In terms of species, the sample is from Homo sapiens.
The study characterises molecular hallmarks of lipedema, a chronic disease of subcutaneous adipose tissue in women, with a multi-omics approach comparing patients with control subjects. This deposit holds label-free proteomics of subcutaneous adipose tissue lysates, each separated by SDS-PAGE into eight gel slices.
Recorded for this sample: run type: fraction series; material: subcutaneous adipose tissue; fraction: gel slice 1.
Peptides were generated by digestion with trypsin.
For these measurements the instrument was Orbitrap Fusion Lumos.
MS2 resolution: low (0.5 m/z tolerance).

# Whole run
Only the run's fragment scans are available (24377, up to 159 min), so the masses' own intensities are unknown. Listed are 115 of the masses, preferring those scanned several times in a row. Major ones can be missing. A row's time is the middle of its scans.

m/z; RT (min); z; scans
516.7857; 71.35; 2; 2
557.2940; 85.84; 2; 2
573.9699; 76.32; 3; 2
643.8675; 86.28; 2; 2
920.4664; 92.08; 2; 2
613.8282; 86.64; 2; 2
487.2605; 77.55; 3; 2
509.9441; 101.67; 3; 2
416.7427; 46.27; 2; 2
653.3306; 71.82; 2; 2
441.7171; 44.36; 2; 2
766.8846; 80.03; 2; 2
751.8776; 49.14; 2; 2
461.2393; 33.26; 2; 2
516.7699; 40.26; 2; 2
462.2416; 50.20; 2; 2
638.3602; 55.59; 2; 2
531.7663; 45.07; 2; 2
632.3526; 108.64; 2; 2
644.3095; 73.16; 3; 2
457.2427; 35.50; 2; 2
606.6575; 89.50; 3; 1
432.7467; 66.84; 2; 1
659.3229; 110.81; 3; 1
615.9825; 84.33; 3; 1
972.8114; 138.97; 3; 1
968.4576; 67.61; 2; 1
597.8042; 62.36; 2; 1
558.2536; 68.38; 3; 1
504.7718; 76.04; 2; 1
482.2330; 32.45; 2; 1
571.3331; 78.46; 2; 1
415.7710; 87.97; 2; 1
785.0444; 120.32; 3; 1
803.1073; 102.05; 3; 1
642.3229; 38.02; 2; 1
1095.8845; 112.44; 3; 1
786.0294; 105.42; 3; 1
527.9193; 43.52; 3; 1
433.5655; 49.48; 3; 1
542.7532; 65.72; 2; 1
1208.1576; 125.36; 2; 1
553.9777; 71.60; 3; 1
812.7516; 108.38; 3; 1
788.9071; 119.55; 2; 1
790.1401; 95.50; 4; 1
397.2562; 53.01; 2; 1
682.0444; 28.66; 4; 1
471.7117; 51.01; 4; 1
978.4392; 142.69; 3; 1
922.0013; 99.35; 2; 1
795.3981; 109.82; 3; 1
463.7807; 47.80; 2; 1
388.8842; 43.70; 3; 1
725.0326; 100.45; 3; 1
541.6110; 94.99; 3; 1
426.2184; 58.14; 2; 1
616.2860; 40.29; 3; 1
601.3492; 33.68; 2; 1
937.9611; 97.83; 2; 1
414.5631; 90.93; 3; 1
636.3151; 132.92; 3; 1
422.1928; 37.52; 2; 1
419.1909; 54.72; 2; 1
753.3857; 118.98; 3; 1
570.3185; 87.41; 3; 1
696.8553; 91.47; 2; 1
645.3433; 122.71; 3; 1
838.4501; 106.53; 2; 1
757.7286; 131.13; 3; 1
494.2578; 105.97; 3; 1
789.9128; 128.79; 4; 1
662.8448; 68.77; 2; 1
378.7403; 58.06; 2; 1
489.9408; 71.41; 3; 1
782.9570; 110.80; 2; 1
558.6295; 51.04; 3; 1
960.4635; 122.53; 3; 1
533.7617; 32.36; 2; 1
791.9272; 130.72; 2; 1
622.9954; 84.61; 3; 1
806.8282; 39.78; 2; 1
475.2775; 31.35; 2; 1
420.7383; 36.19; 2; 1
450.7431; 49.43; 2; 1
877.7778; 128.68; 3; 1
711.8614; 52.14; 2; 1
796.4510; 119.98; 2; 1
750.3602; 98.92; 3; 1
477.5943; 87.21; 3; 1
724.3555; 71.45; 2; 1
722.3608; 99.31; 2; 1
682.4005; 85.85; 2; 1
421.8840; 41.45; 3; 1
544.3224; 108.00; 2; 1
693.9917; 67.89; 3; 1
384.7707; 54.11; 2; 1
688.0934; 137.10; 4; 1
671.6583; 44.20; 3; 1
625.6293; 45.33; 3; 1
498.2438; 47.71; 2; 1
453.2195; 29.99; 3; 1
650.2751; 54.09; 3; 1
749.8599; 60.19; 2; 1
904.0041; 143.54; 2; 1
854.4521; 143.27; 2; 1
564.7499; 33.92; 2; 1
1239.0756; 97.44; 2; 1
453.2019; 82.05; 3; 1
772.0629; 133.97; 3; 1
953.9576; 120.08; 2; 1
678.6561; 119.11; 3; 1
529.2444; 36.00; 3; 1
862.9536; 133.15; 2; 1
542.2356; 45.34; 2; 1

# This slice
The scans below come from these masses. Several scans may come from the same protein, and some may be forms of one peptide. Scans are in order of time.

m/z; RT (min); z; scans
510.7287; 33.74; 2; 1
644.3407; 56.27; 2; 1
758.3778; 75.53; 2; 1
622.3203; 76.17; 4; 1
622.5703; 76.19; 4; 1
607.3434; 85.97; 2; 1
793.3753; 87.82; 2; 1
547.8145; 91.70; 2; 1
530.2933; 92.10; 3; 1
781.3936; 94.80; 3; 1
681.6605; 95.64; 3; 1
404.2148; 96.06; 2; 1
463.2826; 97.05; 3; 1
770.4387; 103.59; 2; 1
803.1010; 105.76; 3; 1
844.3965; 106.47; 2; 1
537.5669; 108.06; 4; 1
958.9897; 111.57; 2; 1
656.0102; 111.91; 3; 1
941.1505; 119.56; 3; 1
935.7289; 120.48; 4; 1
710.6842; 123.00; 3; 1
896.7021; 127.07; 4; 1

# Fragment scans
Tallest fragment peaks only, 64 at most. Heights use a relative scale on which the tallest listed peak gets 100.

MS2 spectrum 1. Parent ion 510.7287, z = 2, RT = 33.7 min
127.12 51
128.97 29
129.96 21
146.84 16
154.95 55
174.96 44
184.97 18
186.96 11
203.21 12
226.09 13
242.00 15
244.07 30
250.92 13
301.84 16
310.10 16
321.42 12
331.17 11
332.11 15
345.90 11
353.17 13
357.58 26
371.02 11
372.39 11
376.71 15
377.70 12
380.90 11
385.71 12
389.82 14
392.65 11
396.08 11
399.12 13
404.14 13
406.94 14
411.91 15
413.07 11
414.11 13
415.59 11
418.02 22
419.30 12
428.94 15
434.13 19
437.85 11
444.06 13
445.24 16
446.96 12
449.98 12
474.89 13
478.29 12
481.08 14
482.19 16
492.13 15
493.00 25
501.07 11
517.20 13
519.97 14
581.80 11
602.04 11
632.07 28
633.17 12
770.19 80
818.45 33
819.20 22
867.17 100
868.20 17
Peak assignments:
- 146.84: y1 +K
- 244.07: y2 +P
- 331.17: y3 +S
- 418.02: y4 +S
- 517.20: y5 +V
- 632.07: y6 +D
- 818.45: y8 +GE
- 128.97: y1-H2O
- 184.97: b2-H2O
- 242.00: b3-H2O
- 371.02: b4-H2O
- 174.96: a2
- 633.17: y6 isotope
Best hit: DSGEDVSSPK 0.99

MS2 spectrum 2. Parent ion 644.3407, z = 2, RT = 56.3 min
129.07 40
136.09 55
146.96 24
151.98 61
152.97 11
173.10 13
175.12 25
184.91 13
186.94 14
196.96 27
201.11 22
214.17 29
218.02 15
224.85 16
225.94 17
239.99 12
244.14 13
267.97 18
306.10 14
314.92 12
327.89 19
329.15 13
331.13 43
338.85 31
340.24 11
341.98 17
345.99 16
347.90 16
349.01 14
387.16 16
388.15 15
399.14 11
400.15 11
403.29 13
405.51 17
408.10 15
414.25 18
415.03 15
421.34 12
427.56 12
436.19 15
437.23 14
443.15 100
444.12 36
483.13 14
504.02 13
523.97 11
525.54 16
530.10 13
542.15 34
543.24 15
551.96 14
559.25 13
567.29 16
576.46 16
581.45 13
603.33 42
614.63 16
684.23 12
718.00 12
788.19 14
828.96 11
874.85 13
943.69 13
Peak assignments:
- 146.96: y1 +K
- 218.02: y2 +A
- 345.99: y3 +Q
- 443.15: y4 +P
- 542.15: y5 +V
- 788.19: y7 +M[Oxidation]V
- 129.07: y1-H2O
- 224.85: b2-NH3
- 483.13: b5-NH3
- 444.12: y4 isotope
- 543.24: y5 isotope
Best hit: QLGSNM[Oxidation]VVPQAK 0.99

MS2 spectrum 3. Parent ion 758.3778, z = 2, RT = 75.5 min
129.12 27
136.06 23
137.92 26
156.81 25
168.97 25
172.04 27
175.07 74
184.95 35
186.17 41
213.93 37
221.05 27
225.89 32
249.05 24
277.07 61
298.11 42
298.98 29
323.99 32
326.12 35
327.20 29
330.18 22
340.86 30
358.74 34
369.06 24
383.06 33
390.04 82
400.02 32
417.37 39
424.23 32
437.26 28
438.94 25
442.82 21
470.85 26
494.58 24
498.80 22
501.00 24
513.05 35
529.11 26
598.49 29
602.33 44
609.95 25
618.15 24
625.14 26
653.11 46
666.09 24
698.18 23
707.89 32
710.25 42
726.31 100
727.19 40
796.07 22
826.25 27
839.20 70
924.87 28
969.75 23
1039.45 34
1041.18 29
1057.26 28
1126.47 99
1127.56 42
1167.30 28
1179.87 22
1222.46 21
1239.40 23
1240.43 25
Peak assignments:
- 175.07: y1 +R
- 400.02: y3 +PQ
- 726.31: y6 +PQT
- 839.20: y7 +L
- 1039.45: y9 +AE
- 1126.47: y10 +S
- 277.07: b2 +M[Oxidation]E
- 390.04: b3 +I
- 249.05: a2
- 727.19: y6 isotope
- 1127.56: y10 isotope
Best hit: M[Oxidation]EISAELPQTPQR 0.99

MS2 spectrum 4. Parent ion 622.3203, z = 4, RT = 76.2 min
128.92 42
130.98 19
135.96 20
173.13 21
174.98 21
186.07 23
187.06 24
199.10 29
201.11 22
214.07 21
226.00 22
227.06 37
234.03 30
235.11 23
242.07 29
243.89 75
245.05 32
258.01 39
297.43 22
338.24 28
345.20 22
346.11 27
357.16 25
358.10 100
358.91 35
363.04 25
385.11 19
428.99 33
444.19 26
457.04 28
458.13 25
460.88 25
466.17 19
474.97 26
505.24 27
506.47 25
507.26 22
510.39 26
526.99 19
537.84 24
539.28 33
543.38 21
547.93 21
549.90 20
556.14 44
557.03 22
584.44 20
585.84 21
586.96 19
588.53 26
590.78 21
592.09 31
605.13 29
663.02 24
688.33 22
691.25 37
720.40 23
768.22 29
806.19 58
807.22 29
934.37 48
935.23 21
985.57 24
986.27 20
Peak assignments:
- 234.03: y2 +SK
- 363.04: y3 +E
- 592.09: y5 +TQ
- 691.25: y6 +V
- 806.19: y7 +D
- 934.37: y8 +Q
- 688.33: y12^2+
- 186.07: b2 +KG
- 556.14: b10^2+
- 720.40: b13^2+ +QLS
- 128.92: y1-H2O
- 346.11: y6^2+ or y3-NH3
- 807.22: y7 isotope
- 935.23: y8 isotope
Best hit: KGNKEPNPM[Oxidation]VQLSIQDVTQESK 0.99

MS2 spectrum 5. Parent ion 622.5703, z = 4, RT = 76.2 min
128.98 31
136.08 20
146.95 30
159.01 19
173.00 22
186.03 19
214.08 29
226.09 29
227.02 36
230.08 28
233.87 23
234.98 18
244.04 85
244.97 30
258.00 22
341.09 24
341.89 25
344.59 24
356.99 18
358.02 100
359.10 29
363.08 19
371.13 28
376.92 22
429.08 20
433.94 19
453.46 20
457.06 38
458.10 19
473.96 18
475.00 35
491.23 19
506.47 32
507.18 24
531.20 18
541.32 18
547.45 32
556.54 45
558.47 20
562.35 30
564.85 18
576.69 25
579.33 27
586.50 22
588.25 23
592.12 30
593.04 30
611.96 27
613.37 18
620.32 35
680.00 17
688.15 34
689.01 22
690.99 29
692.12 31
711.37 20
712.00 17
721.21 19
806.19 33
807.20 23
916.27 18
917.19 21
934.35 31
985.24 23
Peak assignments:
- 146.95: y1 +K
- 233.87: y2 +S
- 363.08: y3 +E
- 491.23: y4 +Q
- 592.12: y5 +T
- 806.19: y7 +DV
- 934.35: y8 +Q
- 688.15: y12^2+
- 186.03: b2 +KG
- 506.47: b9^2+
- 556.54: b10^2+ +V
- 620.32: b11^2+ +Q
- 128.98: y1-H2O
- 916.27: y8-H2O
- 711.37: b13-H2O^2+
Best hit: KGNKEPNPM[Oxidation]VQLSIQDVTQESK as its M+1 isotope 0.95

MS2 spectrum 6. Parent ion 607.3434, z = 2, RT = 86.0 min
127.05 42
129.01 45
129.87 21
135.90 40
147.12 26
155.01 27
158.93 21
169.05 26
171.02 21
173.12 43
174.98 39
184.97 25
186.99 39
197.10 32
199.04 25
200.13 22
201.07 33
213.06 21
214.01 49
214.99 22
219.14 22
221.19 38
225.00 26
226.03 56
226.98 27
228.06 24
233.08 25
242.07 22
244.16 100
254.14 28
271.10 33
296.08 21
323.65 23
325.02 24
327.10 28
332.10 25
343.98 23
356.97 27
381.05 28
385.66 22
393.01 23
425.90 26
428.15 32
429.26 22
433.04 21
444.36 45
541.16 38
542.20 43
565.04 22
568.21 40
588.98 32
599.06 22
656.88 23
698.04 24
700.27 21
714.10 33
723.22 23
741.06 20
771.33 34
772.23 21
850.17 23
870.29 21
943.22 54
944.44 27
Peak assignments:
- 147.12: y1 +K
- 244.16: y2 +P
- 356.97: y3 +L
- 444.36: y4 +S
- 771.33: y7 +VDI
- 943.22: y9 +GD
- 271.10: b2 +VK[Carbamyl]
- 542.20: b5 +GDV
- 129.01: y1-H2O
- 226.03: y2-H2O
- 254.14: b2-NH3
- 772.23: y7 isotope
Best hit: VK[Carbamyl]GDVDISLPK 0.90

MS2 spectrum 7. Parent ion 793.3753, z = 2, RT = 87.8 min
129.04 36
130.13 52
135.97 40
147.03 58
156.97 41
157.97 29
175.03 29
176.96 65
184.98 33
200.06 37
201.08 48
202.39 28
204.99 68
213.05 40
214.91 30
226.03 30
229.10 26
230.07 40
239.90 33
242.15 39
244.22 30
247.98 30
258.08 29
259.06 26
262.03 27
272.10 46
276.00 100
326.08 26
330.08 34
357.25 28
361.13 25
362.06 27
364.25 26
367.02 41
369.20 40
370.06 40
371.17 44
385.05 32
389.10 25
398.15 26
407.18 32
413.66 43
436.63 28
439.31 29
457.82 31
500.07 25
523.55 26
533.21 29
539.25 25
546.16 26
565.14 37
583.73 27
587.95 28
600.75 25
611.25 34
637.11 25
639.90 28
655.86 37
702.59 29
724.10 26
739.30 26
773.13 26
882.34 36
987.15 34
Peak assignments:
- 147.03: y1 +K
- 361.13: y3 +LT
- 724.10: y6 +M[Oxidation]TD
- 655.86: y11^2+
- 204.99: b2 +GF
- 276.00: b3 +A
- 129.04: y1-H2O
- 258.08: b3-H2O
- 500.07: b5-H2O
- 176.96: a2
- 247.98: y2 or a3
Best hit: GFAELQTDM[Oxidation]TDLTK 0.90

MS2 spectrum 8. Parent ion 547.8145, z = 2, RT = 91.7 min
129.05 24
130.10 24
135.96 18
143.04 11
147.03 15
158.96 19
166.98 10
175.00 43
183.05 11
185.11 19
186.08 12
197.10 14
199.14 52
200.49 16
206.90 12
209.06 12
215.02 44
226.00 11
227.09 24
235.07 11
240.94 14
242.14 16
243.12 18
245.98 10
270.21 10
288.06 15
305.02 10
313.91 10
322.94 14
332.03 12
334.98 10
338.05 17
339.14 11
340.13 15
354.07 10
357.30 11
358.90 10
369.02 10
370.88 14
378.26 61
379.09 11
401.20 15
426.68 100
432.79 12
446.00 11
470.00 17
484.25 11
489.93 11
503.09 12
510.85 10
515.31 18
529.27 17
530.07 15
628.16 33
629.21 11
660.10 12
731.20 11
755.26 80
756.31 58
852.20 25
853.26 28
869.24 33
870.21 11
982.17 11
Peak assignments:
- 175.00: y1 +R
- 288.06: y2 +I
- 529.27: y4 +LQ
- 755.26: y6 +PE
- 378.26: y6^2+
- 426.68: y7^2+ +P
- 243.12: b2 +EL
- 340.13: b3 +P
- 215.02: a2
Best hit: ELPPELQIR 0.95

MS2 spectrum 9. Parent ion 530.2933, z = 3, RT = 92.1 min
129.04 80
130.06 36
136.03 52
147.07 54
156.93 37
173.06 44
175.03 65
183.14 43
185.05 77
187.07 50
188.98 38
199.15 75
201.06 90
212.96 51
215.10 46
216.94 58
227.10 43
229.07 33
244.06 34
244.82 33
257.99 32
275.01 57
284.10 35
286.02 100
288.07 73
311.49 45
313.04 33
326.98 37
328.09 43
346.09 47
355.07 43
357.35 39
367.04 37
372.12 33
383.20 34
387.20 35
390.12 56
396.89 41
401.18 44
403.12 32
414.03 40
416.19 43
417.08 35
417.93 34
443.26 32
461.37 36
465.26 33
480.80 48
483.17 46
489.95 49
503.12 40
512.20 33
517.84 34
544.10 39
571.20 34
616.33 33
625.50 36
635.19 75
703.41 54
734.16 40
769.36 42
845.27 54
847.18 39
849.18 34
Peak assignments:
- 147.07: y1 +K
- 275.01: y2 +K
- 390.12: y3 +D
- 503.12: y4 +I
- 616.33: y5 +L
- 703.41: y6 +S
- 461.37: y8^2+ +AM[Oxidation]
- 517.84: y9^2+ +L
- 625.50: y12^2+ +GAS
- 183.14: a2
Best hit: IPEGASLAM[Oxidation]SLIDKK 0.99

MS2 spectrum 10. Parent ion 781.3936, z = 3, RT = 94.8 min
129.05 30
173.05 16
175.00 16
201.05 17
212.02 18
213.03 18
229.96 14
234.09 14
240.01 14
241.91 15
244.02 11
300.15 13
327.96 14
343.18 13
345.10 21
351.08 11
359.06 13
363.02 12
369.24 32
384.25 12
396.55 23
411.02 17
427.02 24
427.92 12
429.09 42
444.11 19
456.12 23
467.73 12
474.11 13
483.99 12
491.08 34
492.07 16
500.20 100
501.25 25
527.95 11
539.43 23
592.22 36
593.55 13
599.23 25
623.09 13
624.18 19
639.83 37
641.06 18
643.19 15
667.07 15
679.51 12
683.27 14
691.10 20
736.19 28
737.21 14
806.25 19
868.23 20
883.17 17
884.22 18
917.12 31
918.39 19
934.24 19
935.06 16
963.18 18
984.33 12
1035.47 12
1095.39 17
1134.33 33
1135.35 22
Relative to scan 4, the neutral mass is about 144.09 Da lighter. The peaks in common include that scan's y2, y3, y5, y6, y7 and y8.
Peak assignments:
- 234.09: y2 +SK
- 363.02: y3 +E
- 491.08: y4 +Q
- 592.22: y5 +T
- 691.10: y6 +V
- 806.25: y7 +D
- 934.24: y8 +Q
- 467.73: y8^2+
- 1134.33: y10 +SI
- 624.18: y11^2+ +L
- 300.15: b3 +GNK
- 429.09: b4 +E
- 369.24: b7^2+ +PNP
- 868.23: b8 +M
- 1095.39: b10 +VQ
- 129.05: y1-H2O
- 345.10: y3-H2O
- 474.11: y4-NH3
- 411.02: b4-H2O
- 623.09: b6-NH3
- 1135.35: y10 isotope
Best hit: GNKEPNPMVQLSIQDVTQESK 0.99

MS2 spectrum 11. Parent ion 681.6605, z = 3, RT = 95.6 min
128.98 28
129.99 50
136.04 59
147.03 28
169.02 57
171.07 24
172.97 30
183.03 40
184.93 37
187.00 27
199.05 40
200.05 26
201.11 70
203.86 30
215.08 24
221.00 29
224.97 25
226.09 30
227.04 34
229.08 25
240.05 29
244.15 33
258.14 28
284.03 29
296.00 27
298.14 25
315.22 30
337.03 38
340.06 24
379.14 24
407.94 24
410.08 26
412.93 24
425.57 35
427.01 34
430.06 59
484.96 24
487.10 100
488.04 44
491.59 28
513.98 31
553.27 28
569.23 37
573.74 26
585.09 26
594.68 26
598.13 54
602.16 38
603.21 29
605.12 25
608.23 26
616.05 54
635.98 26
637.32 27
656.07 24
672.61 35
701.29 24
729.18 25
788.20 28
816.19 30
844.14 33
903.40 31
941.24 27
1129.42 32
Peak assignments:
- 147.03: y1 +K
- 203.86: y2 +G
- 430.06: y4 +PE
- 616.05: y6 +EG
- 729.18: y7 +I
- 844.14: y8 +D
- 1129.42: y11 +GDI
- 169.02: b2 +AP
- 340.06: b3 +K[Carbamyl]
- 602.16: b5 +M[Oxidation]D
- 701.29: b6 +V
- 128.98: y1-H2O
- 129.99: y1-NH3
- 187.00: y2-NH3
- 585.09: b5-NH3
- 244.15: b4^2+ or y5^2+
- 487.10: y5 or b4
Best hit: APK[Carbamyl]M[Oxidation]DVNVGDIDIEGPEGK 0.90

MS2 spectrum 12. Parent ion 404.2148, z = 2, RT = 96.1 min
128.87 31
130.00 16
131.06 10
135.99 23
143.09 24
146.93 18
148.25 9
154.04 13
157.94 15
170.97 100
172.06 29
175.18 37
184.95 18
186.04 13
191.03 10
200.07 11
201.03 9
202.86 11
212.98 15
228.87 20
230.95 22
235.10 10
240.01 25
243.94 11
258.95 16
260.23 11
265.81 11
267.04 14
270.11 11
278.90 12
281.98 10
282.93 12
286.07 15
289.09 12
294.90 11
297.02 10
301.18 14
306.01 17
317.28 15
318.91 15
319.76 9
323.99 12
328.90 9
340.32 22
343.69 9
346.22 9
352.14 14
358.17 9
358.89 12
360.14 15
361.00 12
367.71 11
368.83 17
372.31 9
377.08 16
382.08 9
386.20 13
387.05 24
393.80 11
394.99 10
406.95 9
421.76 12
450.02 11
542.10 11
Peak assignments:
- 175.18: y1 +R
- 306.01: y2 +M
- 377.08: y3 +A
- 170.97: b2 +GL
- 143.09: a2
Best hit: GLLM[Oxidation]AMR 0.95

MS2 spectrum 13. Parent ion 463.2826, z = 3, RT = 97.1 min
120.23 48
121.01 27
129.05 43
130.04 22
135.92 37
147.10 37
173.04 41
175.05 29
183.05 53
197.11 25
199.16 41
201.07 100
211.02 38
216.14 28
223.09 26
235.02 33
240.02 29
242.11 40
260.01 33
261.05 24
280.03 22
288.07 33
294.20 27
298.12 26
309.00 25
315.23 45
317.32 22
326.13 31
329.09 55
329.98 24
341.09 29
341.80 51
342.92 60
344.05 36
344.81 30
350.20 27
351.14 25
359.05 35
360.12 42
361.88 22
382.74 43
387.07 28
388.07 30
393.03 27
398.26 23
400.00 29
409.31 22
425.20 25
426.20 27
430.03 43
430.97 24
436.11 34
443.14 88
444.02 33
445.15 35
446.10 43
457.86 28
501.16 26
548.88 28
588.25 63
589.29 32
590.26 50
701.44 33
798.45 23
Peak assignments:
- 147.10: y1 +K
- 260.01: y2 +L
- 388.07: y3 +Q
- 588.25: y5 +SL
- 701.44: y6 +L
- 798.45: y7 +P
- 400.00: y7^2+
- 216.14: b2 +KS
- 443.14: b4 +QV
- 590.26: b5 +F
- 129.05: y1-H2O
- 242.11: y2-H2O
- 326.13: b3-H2O
- 425.20: b4-H2O
- 501.16: y4 or b9^2+
- 444.02: b4 isotope
- 589.29: y5 isotope
Best hit: KSQVFPLSLQLK 0.99

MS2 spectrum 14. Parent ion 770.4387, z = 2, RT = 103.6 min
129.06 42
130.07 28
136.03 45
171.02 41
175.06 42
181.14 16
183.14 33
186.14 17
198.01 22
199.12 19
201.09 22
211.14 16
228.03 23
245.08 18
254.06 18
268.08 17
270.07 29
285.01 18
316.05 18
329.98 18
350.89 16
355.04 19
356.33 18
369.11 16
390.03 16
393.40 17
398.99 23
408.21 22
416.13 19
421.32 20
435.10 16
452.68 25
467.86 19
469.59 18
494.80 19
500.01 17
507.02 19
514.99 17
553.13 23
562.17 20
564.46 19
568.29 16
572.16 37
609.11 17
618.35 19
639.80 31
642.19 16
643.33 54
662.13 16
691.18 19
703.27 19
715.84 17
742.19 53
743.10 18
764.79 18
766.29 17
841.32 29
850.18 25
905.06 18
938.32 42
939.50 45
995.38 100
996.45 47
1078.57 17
Peak assignments:
- 175.06: y1 +R
- 416.13: y4 +IGA
- 514.99: y5 +V
- 572.16: y6 +G
- 643.33: y7 +A
- 742.19: y8 +V
- 841.32: y9 +V
- 421.32: y9^2+
- 938.32: y10 +P
- 469.59: y10^2+
- 995.38: y11 +G
- 171.02: b2 +IG
- 228.03: y2-H2O
- 285.01: y3-H2O
- 398.99: y4-NH3
- 743.10: y8 isotope
- 996.45: y11 isotope
Best hit: IGLNM[Oxidation]GPVVAGVIGAR 0.99

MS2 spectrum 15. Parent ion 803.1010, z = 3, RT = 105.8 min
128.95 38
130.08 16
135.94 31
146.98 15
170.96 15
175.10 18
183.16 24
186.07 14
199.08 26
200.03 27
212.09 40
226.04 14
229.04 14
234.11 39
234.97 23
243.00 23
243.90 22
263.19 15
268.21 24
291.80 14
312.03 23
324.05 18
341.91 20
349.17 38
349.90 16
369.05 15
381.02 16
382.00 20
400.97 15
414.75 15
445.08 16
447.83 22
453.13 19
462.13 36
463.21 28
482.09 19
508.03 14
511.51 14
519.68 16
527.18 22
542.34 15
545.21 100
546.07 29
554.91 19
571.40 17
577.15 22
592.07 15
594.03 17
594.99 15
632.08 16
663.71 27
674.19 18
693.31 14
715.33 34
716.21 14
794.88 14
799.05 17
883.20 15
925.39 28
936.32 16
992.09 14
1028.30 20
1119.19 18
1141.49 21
Peak assignments:
- 146.98: y1 +K
- 234.11: y2 +S
- 349.17: y3 +N[Deamidated]
- 175.10: y3^2+
- 545.21: y5 +PV
- 715.33: y7 +GI
- 414.75: y8^2+ +L
- 925.39: y9 +P
- 263.19: b2 +VY
- 462.13: b4 +KA
- 1028.30: b9
- 1141.49: b10 +I
- 571.40: b10^2+
- 128.95: y1-H2O
- 527.18: y5-H2O
- 445.08: b4-NH3
- 135.94: imm(Y)
- 546.07: y5 isotope
- 716.21: y7 isotope
Best hit: VYKAPEEPNIQVNPLGIPVN[Deamidated]SK 0.98

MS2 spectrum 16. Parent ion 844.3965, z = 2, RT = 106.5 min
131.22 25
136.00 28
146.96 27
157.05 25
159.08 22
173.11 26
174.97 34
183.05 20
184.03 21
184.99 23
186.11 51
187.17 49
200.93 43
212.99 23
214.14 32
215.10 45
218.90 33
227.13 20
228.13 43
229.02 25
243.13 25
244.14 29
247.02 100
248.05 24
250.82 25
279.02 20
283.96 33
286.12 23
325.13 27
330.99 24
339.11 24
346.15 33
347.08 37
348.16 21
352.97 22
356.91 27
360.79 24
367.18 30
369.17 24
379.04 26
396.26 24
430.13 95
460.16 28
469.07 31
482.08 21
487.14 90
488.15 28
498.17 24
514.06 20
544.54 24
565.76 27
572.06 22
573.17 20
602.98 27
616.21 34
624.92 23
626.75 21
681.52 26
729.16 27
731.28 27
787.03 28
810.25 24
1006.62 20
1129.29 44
Against scan 11, this peptide measures about 355.18 Da lighter. The peaks in common include that scan's y1, y4, y7 and y11. Moved by the same mass: scan 11's b5 to 247.02 (b2 here), b6 to 346.15 (b3 here).
Peak assignments:
- 146.96: y1 +K
- 430.13: y4 +PEG
- 487.14: y5 +G
- 729.16: y7 +IE
- 1129.29: y11
- 247.02: b2 +MD
- 346.15: b3 +V
- 460.16: b4 +N
- 731.28: b7 +VGD
- 186.11: y2-H2O
- 218.90: a2
- 616.21: y6 or b6
- 488.15: y5 isotope
Best hit: MDVNVGDIDIEGPEGK 0.99

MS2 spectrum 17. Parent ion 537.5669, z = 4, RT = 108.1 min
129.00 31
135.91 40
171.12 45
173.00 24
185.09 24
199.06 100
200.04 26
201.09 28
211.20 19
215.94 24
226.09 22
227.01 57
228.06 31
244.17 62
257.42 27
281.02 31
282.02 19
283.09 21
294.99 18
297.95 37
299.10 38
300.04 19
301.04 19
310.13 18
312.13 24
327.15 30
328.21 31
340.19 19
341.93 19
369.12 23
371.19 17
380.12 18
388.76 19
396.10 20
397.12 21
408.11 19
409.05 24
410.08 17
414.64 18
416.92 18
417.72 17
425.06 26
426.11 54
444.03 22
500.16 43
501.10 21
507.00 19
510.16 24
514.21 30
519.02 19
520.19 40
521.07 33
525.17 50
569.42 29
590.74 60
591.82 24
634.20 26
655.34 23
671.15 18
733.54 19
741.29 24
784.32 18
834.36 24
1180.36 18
Peak assignments: -
Best hit: no peptide assigned

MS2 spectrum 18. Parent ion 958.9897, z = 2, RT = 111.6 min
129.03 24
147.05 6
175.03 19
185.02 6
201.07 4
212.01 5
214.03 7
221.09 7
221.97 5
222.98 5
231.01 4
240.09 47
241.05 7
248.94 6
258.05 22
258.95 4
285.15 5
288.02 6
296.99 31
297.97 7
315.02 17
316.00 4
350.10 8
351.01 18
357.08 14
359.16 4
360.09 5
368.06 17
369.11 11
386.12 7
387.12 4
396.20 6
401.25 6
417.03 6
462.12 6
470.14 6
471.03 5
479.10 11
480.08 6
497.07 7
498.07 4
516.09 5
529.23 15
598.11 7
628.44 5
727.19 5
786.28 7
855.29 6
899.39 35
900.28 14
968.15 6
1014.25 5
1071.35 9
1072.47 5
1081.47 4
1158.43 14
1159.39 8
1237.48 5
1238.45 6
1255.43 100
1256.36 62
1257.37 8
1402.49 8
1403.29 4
Peak assignments:
- 175.03: y1 +R
- 288.02: y2 +I
- 401.25: y3 +L
- 529.23: y4 +Q
- 786.28: y6 +QE
- 899.39: y7 +I
- 1071.35: y9 +GD
- 1158.43: y10 +S
- 1255.43: y11 +P
- 628.44: y11^2+
- 1402.49: y12 +F
- 258.05: b2 +EQ
- 315.02: b3 +G
- 1237.48: y11-H2O
- 1238.45: y11-NH3
- 240.09: b2-H2O
- 296.99: b3-H2O
- 396.20: b4-H2O
- 497.07: b5-H2O
- 386.12: a4
- 900.28: y7 isotope
- 1072.47: y9 isotope
- 1159.39: y10 isotope
- 1256.36: y11 isotope
Best hit: EQGVTFPSGDIQEQLIR 0.99

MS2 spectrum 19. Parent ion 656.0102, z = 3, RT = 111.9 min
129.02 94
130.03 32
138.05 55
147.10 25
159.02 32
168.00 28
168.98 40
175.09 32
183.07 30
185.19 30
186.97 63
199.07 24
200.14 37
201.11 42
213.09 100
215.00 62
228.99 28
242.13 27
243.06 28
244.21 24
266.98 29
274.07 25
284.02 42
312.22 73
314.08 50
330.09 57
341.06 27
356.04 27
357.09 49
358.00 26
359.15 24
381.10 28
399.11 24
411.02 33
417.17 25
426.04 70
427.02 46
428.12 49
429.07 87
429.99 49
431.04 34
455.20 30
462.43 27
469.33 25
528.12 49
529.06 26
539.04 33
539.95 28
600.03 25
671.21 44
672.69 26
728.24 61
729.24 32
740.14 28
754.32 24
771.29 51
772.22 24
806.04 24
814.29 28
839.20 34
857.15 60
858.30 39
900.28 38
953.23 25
Peak assignments:
- 147.10: y1 +K
- 771.29: y7
- 900.28: y8 +E
- 671.21: y12^2+
- 215.00: b2 +VD
- 314.08: b3 +V
- 429.07: b4 +D
- 528.12: b5 +V
- 740.14: b7 +PD
- 839.20: b8 +V
- 953.23: b9 +N
- 129.02: y1-H2O
- 242.13: y2-H2O
- 243.06: y2-NH3
- 754.32: y7-NH3
- 186.97: a2
- 772.22: y7 isotope
Best hit: VDVDVPDVNIEGPDAK[Carbamyl]LK 0.90

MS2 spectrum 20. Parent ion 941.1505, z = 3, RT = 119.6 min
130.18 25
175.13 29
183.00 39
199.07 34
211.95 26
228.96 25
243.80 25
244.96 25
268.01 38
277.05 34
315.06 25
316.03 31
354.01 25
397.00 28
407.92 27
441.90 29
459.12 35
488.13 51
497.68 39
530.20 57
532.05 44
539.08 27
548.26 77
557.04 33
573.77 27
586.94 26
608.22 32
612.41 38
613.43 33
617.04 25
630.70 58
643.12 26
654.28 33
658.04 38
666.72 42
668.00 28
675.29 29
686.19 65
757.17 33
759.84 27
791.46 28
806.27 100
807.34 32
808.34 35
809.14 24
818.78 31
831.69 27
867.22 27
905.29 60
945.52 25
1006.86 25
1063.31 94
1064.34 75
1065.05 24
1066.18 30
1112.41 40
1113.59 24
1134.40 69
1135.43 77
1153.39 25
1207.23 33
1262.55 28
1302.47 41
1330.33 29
Peak assignments:
- 175.13: y1 +R
- 459.12: y4 +AVN
- 530.20: y5 +A
- 643.12: y6 +L
- 806.27: y7 +Y
- 905.29: y8 +V
- 1063.31: y10 +GT
- 1134.40: y11 +A
- 1262.55: y13 +GA
- 488.13: b4
- 686.19: b6 +PT
- 1112.41: b10
- 630.70: b11^2+ +F
- 808.34: b15^2+
- 867.22: b8-NH3
- 807.34: y7 isotope
- 1064.34: y10 isotope
- 1113.59: b10 isotope
Best hit: RFPSPTPTNNFALDGAAGTVYLAAVNR as its M+1 isotope 0.40; or RFPSPTPTNN[Deamidated]FALDGAAGTVYLAAVNR 0.25; or RFPSPTPTN[Deamidated]NFALDGAAGTVYLAAVNR 0.20; or something else 0.15

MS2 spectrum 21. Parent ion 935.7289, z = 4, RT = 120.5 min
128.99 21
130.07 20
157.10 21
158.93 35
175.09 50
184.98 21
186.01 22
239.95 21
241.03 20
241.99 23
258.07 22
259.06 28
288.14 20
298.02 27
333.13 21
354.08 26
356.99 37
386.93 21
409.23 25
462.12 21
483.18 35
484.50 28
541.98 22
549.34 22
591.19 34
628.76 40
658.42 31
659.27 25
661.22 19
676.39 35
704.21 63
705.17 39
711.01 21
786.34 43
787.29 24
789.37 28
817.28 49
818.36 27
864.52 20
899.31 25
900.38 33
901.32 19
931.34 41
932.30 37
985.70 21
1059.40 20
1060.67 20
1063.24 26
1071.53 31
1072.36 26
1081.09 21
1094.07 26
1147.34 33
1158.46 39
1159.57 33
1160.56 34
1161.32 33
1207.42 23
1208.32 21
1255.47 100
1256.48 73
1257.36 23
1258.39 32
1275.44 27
Peak assignments:
- 175.09: y1 +R
- 288.14: y2 +I
- 658.42: y5 +EQL
- 786.34: y6 +Q
- 899.31: y7 +I
- 1071.53: y9 +GD
- 1158.46: y10 +S
- 1255.47: y11 +P
- 591.19: b5
- 704.21: b6 +I
- 817.28: b7 +L
- 409.23: b7^2+
- 1059.40: b10 +NAG
- 1160.56: b11 +T
- 1275.44: b12 +N[Deamidated]
- 985.70: b28^3+
- 1060.67: b20-H2O^2+
- 462.12: a4
- 789.37: a7
- 128.99: a1 or b2^2+
- 787.29: y6 isotope
- 818.36: b7 isotope
- 1072.36: y9 isotope
- 1159.57: y10 isotope
- 1256.48: y11 isotope
Best hit: RVYATILNAGTN[Deamidated]TDGFKEQGVTFPSGDIQEQLIR 0.45; or RVYATILN[Deamidated]AGTNTDGFKEQGVTFPSGDIQEQLIR 0.20; or RVYATILNAGTNTDGFKEQ[Deamidated]GVTFPSGDIQEQLIR 0.10; or RVYATILNAGTNTDGFKEQGVTFPSGDIQ[Deamidated]EQLIR 0.05; or something else 0.20
Too few site-determining ions to place the modification firmly.

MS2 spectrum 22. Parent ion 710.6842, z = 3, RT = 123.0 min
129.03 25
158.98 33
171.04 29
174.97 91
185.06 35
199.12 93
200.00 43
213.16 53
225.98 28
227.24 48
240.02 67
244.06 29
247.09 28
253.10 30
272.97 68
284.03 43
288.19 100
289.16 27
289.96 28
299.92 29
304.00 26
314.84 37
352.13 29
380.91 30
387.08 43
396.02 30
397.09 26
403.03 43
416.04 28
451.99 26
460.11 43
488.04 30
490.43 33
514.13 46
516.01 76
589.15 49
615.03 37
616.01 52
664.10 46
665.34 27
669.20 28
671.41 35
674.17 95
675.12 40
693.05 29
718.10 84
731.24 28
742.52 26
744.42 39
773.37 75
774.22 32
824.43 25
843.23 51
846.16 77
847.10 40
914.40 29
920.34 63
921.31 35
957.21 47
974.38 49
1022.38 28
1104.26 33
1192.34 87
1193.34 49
Peak assignments:
- 174.97: y1 +R
- 289.96: y2 +N[Deamidated]
- 460.11: y4 +GI
- 589.15: y5 +E
- 718.10: y6 +E
- 846.16: y7 +Q
- 974.38: y8 +Q
- 199.12: b2 +TP
- 516.01: b5 +M[Oxidation]GI
- 615.03: b6 +V
- 843.23: b8 +LD
- 914.40: b9 +A
- 514.13: b10^2+ +L
- 171.04: a2
- 403.03: y3 or b4
- 488.04: a5 or y8^2+
- 847.10: y7 isotope
Best hit: TPM[Oxidation]GIVLDALEQQEEGIN[Deamidated]R 0.90

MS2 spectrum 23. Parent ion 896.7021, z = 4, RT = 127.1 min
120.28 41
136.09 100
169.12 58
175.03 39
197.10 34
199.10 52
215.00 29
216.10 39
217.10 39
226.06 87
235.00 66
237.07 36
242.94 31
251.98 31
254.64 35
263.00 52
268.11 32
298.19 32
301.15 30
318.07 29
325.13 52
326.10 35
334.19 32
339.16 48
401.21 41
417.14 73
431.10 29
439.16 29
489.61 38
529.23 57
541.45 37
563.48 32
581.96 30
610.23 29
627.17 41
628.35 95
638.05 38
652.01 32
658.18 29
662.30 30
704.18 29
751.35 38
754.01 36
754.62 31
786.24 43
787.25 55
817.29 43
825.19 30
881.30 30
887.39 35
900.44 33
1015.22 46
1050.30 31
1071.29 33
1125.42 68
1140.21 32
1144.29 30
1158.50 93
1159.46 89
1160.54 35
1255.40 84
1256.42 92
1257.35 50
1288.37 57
Peak assignments:
- 175.03: y1 +R
- 401.21: y3 +LI
- 529.23: y4 +Q
- 658.18: y5 +E
- 786.24: y6 +Q
- 1158.50: y10
- 1125.42: y20^2+
- 263.00: b2 +VY
- 417.14: b4-H2O
- 825.19: b16-H2O^2+
- 235.00: a2
- 136.09: imm(Y)
Best hit: VYATILN[Deamidated]AGTNTDGFKEQGVTFPSGDIQEQLIR 0.35; or VYATILNAGTN[Deamidated]TDGFKEQGVTFPSGDIQEQLIR 0.20; or VYATILNAGTNTDGFKEQ[Deamidated]GVTFPSGDIQEQLIR 0.15; or VYATILNAGTNTDGFKEQGVTFPSGDIQ[Deamidated]EQLIR 0.15; or something else 0.15
Too few site-determining ions to place the modification firmly.

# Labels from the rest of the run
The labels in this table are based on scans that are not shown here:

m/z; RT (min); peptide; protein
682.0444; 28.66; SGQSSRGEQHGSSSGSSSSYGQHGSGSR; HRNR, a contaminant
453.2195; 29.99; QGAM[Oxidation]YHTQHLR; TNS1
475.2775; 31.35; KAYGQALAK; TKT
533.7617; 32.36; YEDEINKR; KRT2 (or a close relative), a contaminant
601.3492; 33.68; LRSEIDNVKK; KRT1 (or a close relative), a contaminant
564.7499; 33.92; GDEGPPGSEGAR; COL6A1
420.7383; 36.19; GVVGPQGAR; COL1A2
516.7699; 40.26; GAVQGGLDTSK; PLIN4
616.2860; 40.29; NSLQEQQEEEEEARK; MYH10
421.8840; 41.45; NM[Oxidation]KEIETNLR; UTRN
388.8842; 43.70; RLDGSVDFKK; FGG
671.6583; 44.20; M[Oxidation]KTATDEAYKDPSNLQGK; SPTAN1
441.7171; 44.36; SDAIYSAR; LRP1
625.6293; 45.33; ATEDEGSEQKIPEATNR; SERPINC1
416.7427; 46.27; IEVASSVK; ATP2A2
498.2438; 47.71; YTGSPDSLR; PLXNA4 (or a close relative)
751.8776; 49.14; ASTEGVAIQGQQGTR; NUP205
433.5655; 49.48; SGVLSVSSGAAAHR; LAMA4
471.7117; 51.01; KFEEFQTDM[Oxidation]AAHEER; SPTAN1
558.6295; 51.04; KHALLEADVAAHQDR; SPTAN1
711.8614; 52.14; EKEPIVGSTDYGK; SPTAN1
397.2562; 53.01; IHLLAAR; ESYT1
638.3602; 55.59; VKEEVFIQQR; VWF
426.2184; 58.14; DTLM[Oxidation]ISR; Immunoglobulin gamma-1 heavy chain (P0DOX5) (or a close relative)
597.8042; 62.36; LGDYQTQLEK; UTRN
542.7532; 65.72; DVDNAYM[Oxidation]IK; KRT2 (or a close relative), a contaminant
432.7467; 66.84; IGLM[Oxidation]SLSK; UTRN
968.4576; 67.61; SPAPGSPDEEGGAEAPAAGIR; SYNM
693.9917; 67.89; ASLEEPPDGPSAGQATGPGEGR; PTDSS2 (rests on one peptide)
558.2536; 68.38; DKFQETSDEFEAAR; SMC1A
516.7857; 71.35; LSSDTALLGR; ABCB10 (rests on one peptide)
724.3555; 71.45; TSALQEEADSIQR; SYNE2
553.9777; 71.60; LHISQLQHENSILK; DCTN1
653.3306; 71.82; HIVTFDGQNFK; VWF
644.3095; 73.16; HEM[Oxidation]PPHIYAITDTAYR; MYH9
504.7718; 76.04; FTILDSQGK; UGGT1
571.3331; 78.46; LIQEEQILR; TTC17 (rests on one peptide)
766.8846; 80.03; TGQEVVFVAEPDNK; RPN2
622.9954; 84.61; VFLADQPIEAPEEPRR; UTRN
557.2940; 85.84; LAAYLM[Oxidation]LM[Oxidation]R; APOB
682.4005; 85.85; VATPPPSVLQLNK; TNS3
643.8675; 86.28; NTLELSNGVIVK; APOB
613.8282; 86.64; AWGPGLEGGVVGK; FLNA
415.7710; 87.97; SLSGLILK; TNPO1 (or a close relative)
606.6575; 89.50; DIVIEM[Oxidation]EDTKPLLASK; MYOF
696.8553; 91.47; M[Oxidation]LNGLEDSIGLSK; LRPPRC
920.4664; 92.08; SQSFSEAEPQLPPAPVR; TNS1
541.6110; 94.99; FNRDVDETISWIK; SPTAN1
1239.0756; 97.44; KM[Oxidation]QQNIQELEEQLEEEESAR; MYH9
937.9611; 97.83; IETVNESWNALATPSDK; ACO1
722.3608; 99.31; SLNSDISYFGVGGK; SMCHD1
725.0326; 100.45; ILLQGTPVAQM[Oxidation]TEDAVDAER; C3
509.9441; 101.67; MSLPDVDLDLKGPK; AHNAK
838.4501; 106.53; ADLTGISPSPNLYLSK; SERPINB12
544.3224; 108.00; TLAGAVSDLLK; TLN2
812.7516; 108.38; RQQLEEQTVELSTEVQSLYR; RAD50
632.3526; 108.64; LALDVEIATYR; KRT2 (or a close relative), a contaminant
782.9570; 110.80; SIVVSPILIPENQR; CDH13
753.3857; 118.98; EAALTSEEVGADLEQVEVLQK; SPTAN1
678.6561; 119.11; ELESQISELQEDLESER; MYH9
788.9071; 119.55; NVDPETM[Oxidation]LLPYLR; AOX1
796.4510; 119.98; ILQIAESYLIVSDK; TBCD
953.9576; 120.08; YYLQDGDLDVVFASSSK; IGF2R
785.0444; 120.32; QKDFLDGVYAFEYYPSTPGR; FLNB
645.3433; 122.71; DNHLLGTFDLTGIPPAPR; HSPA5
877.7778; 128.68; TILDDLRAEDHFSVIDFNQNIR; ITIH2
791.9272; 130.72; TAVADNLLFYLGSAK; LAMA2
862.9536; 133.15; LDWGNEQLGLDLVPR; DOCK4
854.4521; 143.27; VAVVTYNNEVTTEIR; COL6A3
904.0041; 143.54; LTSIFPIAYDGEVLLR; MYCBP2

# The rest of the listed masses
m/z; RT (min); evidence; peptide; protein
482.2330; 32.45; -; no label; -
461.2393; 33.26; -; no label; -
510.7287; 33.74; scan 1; DSGEDVSSPK; VWA8
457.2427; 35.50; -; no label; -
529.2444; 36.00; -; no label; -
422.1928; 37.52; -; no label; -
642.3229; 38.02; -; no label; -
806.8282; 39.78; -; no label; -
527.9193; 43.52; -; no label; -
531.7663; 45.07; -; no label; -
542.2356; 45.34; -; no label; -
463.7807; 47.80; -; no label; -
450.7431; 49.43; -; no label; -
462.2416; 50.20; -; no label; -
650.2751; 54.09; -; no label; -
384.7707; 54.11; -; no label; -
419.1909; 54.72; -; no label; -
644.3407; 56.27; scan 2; QLGSNM[Oxidation]VVPQAK; ZZEF1
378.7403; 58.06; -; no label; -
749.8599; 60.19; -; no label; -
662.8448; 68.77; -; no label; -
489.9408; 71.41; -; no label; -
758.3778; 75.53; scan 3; M[Oxidation]EISAELPQTPQR; UBR1
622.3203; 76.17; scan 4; KGNKEPNPM[Oxidation]VQLSIQDVTQESK; ESYT1
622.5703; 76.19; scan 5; KGNKEPNPM[Oxidation]VQLSIQDVTQESK as its M+1 isotope; ESYT1
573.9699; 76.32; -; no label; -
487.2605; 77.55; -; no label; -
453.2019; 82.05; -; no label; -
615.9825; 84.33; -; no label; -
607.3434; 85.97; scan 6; VK[Carbamyl]GDVDISLPK; AHNAK
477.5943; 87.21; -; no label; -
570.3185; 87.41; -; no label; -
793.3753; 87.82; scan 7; GFAELQTDM[Oxidation]TDLTK; PLXND1
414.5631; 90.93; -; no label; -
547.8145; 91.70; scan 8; ELPPELQIR; UBR1
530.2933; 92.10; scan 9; IPEGASLAM[Oxidation]SLIDKK; PLXND1
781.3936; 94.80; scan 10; GNKEPNPMVQLSIQDVTQESK; ESYT1
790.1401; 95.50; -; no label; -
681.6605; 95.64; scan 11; APK[Carbamyl]M[Oxidation]DVNVGDIDIEGPEGK; AHNAK
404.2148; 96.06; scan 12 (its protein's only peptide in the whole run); GLLM[Oxidation]AMR; GRM5 (rests on one peptide)
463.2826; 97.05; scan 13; KSQVFPLSLQLK; PLXND1
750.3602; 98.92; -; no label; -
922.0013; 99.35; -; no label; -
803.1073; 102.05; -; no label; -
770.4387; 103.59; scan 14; IGLNM[Oxidation]GPVVAGVIGAR; ADCY6
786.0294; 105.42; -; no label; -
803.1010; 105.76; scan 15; VYKAPEEPNIQVNPLGIPVN[Deamidated]SK; MCAM
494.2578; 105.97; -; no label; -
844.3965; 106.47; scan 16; MDVNVGDIDIEGPEGK; AHNAK
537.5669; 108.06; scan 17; no label; -
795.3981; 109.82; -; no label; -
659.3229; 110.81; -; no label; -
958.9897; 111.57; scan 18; EQGVTFPSGDIQEQLIR; FASN
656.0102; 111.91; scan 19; VDVDVPDVNIEGPDAK[Carbamyl]LK; AHNAK
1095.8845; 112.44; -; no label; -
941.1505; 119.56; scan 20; RFPSPTPTNNFALDGAAGTVYLAAVNR as its M+1 isotope (modification uncertain); PLXND1
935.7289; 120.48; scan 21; RVYATILNAGTN[Deamidated]TDGFKEQGVTFPSGDIQEQLIR (only a guess); FASN, if the peptide is right
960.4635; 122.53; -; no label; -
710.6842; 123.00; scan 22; TPM[Oxidation]GIVLDALEQQEEGIN[Deamidated]R; ARL6IP5
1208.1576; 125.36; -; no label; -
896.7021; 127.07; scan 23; VYATILN[Deamidated]AGTNTDGFKEQGVTFPSGDIQEQLIR (site uncertain); FASN
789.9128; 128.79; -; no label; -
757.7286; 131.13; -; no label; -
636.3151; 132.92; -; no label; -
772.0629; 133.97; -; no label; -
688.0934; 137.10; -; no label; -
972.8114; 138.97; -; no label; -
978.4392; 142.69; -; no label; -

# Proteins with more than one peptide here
- Scans 3 and 8: 2 peptides of E3 ubiquitin-protein ligase UBR1 (UBR1, Q8IWV7). These scans cover residues 12-24 and 212-220 of its 1749 residues.
- Scans 4, 5 and 10: 2 peptides of Extended synaptotagmin-1 (ESYT1, Q9BSJ8). These scans cover residues 494-515 of its 1104 residues.
- Scans 6, 11, 16 and 19: 4 peptides of Neuroblast differentiation-associated protein AHNAK (AHNAK, Q09666). These scans cover residues 1617-1635, 2977-2987 and 3186-3203 of its 5890 residues.
- Scans 7, 9, 13 and 20: 4 peptides of Plexin-D1 (PLXND1, Q9Y4D7). These scans cover residues 52-78, 818-829, 1325-1338 and 1644-1658 of its 1925 residues.
- Scans 18 and 23: 2 peptides of Fatty acid synthase (FASN, P49327). These scans cover residues 242-274 of its 2511 residues. Scan 21 may belong here too.